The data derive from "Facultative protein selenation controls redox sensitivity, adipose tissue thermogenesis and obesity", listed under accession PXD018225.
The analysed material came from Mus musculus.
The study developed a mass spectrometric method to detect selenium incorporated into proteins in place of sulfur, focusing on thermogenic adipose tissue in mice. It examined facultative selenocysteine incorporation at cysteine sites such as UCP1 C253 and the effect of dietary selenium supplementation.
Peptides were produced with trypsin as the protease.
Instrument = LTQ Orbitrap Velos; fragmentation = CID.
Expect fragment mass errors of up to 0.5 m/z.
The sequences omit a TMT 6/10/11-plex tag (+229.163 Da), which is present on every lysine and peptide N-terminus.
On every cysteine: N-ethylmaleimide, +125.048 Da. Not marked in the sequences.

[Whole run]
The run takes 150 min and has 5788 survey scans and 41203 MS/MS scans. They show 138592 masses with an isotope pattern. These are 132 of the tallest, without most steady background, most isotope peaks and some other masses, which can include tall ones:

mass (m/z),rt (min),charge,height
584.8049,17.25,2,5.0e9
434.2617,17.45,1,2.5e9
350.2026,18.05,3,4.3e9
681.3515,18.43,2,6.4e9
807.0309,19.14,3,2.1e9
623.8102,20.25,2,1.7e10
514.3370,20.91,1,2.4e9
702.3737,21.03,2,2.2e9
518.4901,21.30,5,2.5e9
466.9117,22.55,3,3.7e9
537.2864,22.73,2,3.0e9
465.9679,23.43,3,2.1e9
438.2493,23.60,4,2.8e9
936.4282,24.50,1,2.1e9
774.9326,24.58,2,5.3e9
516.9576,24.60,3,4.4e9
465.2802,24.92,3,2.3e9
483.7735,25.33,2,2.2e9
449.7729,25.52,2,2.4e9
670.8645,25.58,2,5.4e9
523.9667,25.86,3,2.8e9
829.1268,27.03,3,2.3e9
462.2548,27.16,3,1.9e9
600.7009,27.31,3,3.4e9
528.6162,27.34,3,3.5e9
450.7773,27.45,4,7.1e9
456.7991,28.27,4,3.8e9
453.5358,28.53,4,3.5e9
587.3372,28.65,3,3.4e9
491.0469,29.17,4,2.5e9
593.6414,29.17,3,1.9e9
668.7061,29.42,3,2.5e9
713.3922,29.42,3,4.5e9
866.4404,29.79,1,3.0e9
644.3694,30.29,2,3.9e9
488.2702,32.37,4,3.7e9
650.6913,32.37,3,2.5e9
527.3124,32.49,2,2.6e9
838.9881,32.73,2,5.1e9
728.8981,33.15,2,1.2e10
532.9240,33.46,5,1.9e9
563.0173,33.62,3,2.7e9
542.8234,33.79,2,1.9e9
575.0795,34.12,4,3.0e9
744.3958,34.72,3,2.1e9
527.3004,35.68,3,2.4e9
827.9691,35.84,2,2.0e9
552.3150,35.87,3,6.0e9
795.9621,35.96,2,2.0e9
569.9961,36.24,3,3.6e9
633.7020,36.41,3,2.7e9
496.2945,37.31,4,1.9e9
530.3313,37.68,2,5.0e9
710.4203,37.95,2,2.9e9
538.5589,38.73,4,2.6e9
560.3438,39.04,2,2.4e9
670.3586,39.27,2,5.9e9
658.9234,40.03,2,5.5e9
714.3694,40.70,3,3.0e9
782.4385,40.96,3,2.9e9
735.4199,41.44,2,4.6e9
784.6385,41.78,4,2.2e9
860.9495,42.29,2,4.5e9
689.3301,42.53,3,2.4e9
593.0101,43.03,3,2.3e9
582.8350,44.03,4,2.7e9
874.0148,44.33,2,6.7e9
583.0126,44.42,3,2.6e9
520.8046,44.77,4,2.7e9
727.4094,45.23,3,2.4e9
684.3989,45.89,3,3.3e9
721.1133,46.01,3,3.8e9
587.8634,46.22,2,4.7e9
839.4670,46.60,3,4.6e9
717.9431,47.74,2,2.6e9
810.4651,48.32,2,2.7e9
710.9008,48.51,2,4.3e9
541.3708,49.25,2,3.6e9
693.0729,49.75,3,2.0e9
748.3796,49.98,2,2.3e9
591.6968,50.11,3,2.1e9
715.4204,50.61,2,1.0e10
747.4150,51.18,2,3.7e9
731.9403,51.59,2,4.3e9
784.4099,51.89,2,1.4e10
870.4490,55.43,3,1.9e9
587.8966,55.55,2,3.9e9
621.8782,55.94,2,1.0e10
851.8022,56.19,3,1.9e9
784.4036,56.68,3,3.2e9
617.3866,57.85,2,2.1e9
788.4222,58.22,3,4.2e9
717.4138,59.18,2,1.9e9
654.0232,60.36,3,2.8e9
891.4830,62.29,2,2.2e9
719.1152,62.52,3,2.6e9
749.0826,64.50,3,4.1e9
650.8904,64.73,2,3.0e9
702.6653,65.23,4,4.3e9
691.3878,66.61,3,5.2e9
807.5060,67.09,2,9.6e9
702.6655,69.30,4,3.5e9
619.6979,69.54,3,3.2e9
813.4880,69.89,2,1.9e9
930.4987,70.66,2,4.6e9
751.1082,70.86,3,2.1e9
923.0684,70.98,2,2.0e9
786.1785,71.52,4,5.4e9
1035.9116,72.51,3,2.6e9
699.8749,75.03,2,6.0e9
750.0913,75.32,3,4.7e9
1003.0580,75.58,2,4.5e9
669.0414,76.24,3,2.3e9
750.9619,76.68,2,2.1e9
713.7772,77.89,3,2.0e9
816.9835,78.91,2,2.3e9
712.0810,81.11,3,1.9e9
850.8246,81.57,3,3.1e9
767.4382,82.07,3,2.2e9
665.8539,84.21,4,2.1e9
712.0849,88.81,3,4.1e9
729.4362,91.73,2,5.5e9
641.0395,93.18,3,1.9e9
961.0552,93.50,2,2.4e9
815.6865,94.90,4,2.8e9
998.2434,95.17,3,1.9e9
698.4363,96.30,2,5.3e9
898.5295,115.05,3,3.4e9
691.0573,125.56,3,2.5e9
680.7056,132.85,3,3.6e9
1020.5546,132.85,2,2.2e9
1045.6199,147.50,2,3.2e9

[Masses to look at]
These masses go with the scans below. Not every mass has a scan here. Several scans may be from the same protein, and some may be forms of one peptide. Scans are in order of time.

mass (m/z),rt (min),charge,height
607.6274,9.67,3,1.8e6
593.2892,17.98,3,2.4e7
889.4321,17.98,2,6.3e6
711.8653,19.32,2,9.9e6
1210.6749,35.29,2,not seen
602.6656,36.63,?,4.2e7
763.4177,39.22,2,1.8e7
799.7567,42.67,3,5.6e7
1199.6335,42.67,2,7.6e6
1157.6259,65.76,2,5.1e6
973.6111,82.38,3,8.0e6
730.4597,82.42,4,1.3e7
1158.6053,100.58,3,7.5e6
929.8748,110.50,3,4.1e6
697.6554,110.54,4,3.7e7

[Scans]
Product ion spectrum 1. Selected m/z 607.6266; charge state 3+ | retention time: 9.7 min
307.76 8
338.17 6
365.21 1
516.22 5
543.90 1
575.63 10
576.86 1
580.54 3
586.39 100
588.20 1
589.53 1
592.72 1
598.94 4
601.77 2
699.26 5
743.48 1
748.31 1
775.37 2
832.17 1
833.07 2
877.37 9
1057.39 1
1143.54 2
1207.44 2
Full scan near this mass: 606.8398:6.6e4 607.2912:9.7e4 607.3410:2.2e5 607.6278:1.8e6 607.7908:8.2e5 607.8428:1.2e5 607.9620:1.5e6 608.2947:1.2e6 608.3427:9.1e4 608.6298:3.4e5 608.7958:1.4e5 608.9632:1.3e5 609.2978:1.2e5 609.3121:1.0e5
Peak assignments:
ion	m/z
y5^2	307.76
b10	1207.44
Candidates, best first:
1. AGNM[Oxidation]GVGMEDGERPR: high, 85%

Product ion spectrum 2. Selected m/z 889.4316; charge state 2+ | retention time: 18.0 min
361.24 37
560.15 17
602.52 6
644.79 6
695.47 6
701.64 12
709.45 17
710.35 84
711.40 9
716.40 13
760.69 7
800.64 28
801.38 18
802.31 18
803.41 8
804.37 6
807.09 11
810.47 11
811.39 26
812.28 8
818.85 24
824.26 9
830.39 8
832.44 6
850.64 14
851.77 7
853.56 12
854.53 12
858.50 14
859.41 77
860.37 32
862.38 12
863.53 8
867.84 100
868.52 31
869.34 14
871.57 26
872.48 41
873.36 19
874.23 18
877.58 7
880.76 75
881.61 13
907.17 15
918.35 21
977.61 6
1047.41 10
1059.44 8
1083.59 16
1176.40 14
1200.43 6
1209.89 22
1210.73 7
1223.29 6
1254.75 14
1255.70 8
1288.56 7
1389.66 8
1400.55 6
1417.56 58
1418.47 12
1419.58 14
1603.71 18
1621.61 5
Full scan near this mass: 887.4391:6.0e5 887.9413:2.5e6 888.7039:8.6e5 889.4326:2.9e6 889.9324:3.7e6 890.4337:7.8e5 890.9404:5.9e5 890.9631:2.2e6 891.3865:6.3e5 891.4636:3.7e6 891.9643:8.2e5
Peak assignments:
ion	m/z
y10^2	710.35
precursor-18^2	880.76
b9	1417.56
y2	361.24
y6	918.35
b10	1603.71
b9^2	709.45
y8	1176.40
y10	1419.58
b9 13C	1418.47
y7	1047.41
a9	1389.66
b8	1288.56
b9-17	1400.55
b8^2	644.79
a5	832.44
Candidates, best first:
1. ESREENWQEWR: very high, 99%

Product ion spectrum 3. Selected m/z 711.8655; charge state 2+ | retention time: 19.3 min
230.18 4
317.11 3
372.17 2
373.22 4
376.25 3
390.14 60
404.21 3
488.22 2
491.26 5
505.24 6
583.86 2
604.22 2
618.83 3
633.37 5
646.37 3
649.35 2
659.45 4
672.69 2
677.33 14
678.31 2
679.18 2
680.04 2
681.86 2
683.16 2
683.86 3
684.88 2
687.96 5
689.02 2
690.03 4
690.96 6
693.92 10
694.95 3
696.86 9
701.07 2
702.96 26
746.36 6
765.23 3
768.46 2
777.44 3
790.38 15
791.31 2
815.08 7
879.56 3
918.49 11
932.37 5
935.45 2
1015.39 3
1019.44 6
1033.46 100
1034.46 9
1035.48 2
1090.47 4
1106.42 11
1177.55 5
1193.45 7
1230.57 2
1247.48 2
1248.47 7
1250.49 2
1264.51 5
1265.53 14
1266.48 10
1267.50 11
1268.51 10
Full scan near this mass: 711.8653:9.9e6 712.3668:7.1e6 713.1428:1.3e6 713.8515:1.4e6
Peak assignments:
ion	m/z
b7	1033.46
y4	390.14
precursor-18^2	702.96
b5	790.38
b4	677.33
y10	1106.42
b6	918.49
b7 13C	1034.46
b10	1248.47
y7	746.36
y9	1019.44
y5	505.24
y8	932.37
b3	491.26
y6	633.37
b9	1177.55
y4-17	373.22
b8	1090.47
b1	317.11
b7-18	1015.39
a2	376.25
b2	404.21
b10-18	1230.57
a4	649.35
b4 13C	678.31
b5 13C	791.31
y4-18	372.17
y5-17	488.22
Candidates, best first:
1. SSSWLQDGSAR: very high, 99%

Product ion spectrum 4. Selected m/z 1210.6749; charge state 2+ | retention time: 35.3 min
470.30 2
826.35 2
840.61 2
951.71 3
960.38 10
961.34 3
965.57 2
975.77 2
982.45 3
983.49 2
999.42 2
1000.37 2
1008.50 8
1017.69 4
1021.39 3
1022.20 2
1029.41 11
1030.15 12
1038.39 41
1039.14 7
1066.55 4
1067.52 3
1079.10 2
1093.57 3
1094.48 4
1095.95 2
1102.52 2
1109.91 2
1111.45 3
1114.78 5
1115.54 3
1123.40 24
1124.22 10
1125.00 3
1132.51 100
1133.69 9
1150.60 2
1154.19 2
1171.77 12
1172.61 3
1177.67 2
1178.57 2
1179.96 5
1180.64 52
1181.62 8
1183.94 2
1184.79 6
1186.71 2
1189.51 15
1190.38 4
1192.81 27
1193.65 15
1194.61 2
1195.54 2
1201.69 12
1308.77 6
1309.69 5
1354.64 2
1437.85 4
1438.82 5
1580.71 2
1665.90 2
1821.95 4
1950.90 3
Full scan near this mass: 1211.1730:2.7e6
Peak assignments:
ion	m/z
y17^2	1038.39
b17^2	1123.40
y17-18^2	1029.41
b9	1308.77
b8	1179.96
b9 13C	1309.69
b7	1066.55
y9-17	1094.48
b10	1437.85
y9	1111.45
b7 13C	1067.52
y8	982.45
y9-18	1093.57
y4	470.30
y8 13C	983.49
b5	840.61
Candidates, best first:
1. DILLRPELEELRNEHSAR as its M+1 isotope: high, 85%

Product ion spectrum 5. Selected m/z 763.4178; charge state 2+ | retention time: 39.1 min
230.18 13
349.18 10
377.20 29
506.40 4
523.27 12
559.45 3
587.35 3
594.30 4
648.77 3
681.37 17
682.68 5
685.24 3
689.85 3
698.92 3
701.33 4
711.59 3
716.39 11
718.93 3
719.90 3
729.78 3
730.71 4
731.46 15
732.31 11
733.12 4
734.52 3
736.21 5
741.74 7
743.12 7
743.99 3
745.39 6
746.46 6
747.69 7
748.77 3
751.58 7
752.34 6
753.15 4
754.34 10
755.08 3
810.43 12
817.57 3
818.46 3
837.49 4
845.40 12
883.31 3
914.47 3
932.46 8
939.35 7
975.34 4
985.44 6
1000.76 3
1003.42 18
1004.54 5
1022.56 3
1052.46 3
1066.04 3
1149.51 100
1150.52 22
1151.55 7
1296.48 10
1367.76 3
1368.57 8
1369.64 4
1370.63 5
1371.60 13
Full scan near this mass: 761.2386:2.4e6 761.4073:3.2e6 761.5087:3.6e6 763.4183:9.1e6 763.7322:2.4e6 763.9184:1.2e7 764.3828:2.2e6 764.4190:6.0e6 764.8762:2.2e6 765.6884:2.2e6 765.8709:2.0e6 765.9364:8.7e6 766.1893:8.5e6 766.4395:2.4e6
Peak assignments:
ion	m/z
y11	1149.51
b1	377.20
y11 13C	1150.52
b7	1003.42
y7	681.37
y5	523.27
b5	845.40
y8	810.43
b4	716.39
precursor-18^2	754.34
a1	349.18
b6	932.46
y9	939.35
b7-18	985.44
b7 13C	1004.54
y6	594.30
y10	1052.46
b6-18	914.47
b3	587.35
a3	559.45
a5	817.57
Candidates, best first:
1. FPLEESAPPGPR: very high, 99%

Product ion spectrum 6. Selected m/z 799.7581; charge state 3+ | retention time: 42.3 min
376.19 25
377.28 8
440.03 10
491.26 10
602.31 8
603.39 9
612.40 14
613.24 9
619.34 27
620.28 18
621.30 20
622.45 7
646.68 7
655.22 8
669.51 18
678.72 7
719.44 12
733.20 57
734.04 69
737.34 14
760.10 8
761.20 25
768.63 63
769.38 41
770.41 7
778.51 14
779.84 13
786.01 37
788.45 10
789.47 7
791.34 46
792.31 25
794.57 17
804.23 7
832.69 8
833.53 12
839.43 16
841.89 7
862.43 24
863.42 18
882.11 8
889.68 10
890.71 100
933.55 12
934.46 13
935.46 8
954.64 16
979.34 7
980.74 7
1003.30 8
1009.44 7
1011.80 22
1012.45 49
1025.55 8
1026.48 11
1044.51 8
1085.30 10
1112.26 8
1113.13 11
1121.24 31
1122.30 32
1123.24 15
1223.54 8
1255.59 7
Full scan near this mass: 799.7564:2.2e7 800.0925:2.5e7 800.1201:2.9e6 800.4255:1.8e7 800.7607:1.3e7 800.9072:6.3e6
Peak assignments:
ion	m/z
y4	734.04
b11^2	768.63
b10^2	733.20
y5	791.34
b7	1122.30
y3	619.34
y1	376.19
y5 13C	792.31
y6	862.43
b16^2	1011.80
b7 13C	1123.24
b8^2	612.40
y7	933.55
y2	491.26
y14^2 or b14^2	889.68
b8-18^2 or b3-17	603.39
b13^2	832.69
b8	1223.54
b3-18 or y3-17	602.31
y8-17	1044.51
b6	1025.55
b12^2	804.23
Candidates, best first:
1. FSREEFPTLQAAGDQDK: very high, 99%

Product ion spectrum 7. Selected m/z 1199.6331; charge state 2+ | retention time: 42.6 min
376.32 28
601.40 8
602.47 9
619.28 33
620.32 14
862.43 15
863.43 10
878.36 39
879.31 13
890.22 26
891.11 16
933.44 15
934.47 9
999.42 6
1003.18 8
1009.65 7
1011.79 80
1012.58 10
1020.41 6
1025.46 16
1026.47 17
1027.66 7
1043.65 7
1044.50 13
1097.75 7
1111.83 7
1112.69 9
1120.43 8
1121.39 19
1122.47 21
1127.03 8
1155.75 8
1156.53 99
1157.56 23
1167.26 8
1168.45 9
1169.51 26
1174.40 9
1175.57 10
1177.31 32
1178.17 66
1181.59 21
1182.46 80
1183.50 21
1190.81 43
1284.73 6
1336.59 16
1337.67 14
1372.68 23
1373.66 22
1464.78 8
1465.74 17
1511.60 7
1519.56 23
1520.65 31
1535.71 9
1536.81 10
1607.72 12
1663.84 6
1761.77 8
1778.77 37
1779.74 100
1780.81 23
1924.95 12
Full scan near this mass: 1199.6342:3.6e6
Peak assignments:
ion	m/z
b16^2	1011.79
b5	878.36
b14	1778.77
y3	619.28
y1	376.32
y11	1372.68
y11 13C	1373.66
b7	1122.47
b9	1336.59
b6	1025.46
y7	933.44
y6	862.43
b3	620.32
b9 13C	1337.67
b5 13C	879.31
y8-17	1044.50
y6 13C	863.43
b11 13C	1536.81
b11	1535.71
y9	1174.40
y7 13C	934.47
b14-17	1761.77
y3-18	601.40
b10	1464.78
y8-18	1043.65
b13	1663.84
Candidates, best first:
1. FSREEFPTLQAAGDQDK as its M+1 isotope: very high, 99%

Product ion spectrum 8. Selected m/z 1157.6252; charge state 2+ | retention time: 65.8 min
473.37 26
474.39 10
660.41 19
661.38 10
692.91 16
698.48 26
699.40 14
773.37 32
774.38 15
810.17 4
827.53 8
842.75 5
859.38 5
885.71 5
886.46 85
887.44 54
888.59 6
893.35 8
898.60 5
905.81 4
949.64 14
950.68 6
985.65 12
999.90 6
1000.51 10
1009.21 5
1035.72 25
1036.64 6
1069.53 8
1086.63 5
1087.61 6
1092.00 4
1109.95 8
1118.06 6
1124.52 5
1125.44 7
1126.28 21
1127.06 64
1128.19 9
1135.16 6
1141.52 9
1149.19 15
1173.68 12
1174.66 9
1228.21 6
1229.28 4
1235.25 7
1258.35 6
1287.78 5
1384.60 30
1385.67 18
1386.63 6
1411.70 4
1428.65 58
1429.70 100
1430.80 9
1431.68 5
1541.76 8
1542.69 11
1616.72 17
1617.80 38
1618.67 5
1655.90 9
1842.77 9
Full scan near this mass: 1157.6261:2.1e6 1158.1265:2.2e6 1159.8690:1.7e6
Peak assignments:
ion	m/z
b5	886.46
y12	1428.65
b5 13C	887.44
b4	773.37
y4	698.48
y2	473.37
b3	660.41
b13	1616.72
b4 13C	774.38
y4 13C	699.40
y7	985.65
y9	1173.68
b3 13C	661.38
y2 13C	474.39
b8	1141.52
y9 13C	1174.66
y8-17	1069.53
y13	1541.76
y5	827.53
y8	1086.63
y6	898.60
y12-17	1411.70
Candidates, best first:
1. DWELLPSASTSAEPQPK: very high, 99%

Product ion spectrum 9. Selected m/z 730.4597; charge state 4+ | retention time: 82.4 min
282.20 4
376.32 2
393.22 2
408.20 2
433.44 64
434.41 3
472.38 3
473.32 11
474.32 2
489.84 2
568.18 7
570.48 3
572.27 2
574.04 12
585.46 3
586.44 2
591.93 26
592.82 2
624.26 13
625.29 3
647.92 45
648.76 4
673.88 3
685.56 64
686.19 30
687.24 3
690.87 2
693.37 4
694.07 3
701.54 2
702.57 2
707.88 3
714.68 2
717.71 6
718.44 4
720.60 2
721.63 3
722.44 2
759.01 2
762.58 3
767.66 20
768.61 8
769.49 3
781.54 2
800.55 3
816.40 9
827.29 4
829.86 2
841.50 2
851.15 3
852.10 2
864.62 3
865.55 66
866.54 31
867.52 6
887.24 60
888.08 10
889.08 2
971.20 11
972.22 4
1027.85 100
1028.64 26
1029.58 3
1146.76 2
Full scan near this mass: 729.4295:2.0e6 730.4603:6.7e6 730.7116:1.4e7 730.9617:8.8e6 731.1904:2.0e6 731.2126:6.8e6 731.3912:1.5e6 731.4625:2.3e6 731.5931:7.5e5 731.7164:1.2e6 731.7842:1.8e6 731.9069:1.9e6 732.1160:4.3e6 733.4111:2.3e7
Peak assignments:
ion	m/z
b17^2	1027.85
y6	865.55
y6^2	433.44
b14^2	887.24
y6 13C	866.54
b11^2	767.66
y9^2	574.04
y2	473.32
b16^2	971.20
b12^2	816.40
y2 13C	474.32
y1	376.32
y9	1146.76
Candidates, best first:
1. LKAEPAAPPVTPAAPALPPVVPK: very high, 99%

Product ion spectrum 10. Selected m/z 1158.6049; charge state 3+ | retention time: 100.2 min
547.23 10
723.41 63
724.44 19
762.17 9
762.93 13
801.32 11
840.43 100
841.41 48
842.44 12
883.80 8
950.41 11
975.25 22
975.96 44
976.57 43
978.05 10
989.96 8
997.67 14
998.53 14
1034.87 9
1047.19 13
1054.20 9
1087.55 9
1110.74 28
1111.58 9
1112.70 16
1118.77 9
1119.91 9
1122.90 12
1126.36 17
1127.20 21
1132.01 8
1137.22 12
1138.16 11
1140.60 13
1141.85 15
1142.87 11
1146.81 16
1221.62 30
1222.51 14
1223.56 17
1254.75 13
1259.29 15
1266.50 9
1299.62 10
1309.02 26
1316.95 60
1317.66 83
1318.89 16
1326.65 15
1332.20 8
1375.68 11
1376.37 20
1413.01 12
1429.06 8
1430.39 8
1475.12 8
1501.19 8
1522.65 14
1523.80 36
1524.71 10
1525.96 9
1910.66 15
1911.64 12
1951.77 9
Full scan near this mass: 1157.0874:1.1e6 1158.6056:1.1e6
Peak assignments:
ion	m/z
b6	840.43
y7	723.41
y25^2	1316.95
b6 13C	841.41
b16^2	975.96
y15	1523.80
y7 13C	724.44
b19^2	1126.36
y21^2	1122.90
b24^2	1375.68
b3	547.23
y15 13C	1524.71
y15^2	762.17
b27^2	1501.19
Candidates, best first:
1. SETPPVPPPPPYLANYPGFPEN[Deamidated]GTPGPPISR as its M+1 isotope: low, 60%
2. SETPPVPPPPPYLANYPGFPENGTPGPPISR as its M+2 isotope: very low, 20%
3. SETPPVPPPPPYLAN[Deamidated]YPGFPENGTPGPPISR as its M+1 isotope: very low, 10%
The extra dalton could be deamidation or an isotope peak.

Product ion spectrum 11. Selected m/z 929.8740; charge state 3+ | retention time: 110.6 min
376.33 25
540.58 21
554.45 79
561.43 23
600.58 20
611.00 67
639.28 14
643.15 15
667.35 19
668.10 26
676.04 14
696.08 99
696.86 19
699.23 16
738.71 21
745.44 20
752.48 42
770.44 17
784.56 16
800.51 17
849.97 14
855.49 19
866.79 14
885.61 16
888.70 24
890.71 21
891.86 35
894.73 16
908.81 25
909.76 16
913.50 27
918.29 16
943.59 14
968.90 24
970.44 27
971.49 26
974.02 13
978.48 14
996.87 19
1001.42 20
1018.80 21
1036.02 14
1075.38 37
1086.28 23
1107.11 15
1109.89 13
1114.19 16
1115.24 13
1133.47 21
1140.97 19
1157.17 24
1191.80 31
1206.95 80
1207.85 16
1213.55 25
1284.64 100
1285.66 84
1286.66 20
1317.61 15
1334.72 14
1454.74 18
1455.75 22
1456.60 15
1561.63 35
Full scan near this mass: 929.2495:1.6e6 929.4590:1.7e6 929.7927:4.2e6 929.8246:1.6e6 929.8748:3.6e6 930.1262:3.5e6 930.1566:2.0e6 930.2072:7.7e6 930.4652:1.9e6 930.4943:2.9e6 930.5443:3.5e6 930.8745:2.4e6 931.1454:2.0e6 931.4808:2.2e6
Peak assignments:
ion	m/z
y11	1284.64
b11^2	696.08
y11 13C	1285.66
b8^2	554.45
b9^2	611.00
y6 or b12^2	752.48
b18^2	1075.38
b7	970.44
b20^2	1213.55
b3	561.43
b17^2	1018.80
b5	745.44
b10^2	667.35
y13	1454.74
y14^2	784.56
y20^2	1114.19
y11^2	643.15
y5	639.28
y17^2	974.02
Candidates, best first:
1. FALPSPQHILGLPIGQHIYLSTR: very high, 99%

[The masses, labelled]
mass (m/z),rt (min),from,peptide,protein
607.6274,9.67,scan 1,AGNM[Oxidation]GVGMEDGERPR,Prrc2a
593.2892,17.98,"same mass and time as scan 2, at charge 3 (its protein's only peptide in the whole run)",ESREENWQEWR,Gkap1 (rests on one peptide)
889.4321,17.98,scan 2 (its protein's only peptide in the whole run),ESREENWQEWR,Gkap1 (rests on one peptide)
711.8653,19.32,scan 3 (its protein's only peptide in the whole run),SSSWLQDGSAR,Rps6ka4 (rests on one peptide)
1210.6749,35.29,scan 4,DILLRPELEELRNEHSAR as its M+1 isotope,Cyb5r3
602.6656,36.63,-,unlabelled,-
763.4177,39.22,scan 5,FPLEESAPPGPR,Prrc2a
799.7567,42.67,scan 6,FSREEFPTLQAAGDQDK,Prrc2a
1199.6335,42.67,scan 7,FSREEFPTLQAAGDQDK as its M+1 isotope,Prrc2a
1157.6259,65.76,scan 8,DWELLPSASTSAEPQPK,Prrc2a
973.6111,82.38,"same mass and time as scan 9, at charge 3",LKAEPAAPPVTPAAPALPPVVPK,Prrc2a
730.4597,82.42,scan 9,LKAEPAAPPVTPAAPALPPVVPK,Prrc2a
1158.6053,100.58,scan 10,SETPPVPPPPPYLANYPGFPEN[Deamidated]GTPGPPISR as its M+1 isotope (uncertain),Prrc2a
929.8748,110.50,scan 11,FALPSPQHILGLPIGQHIYLSTR,Cyb5r3
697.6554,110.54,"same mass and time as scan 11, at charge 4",FALPSPQHILGLPIGQHIYLSTR,Cyb5r3

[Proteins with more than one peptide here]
- Scans 1, 5, 6, 7, 8, 9 and 10: 6 peptides of Protein PRRC2A (Prrc2a, Q7TSC1). These scans cover residues 165-181, 502-524, 823-865, 1222-1236 and 1797-1813 of its 2158 residues.
- Scans 4 and 11: 2 peptides of NADH-cytochrome b5 reductase 3 (Cyb5r3, Q9DCN2). These scans cover residues 62-84 and 215-232 of its 301 residues.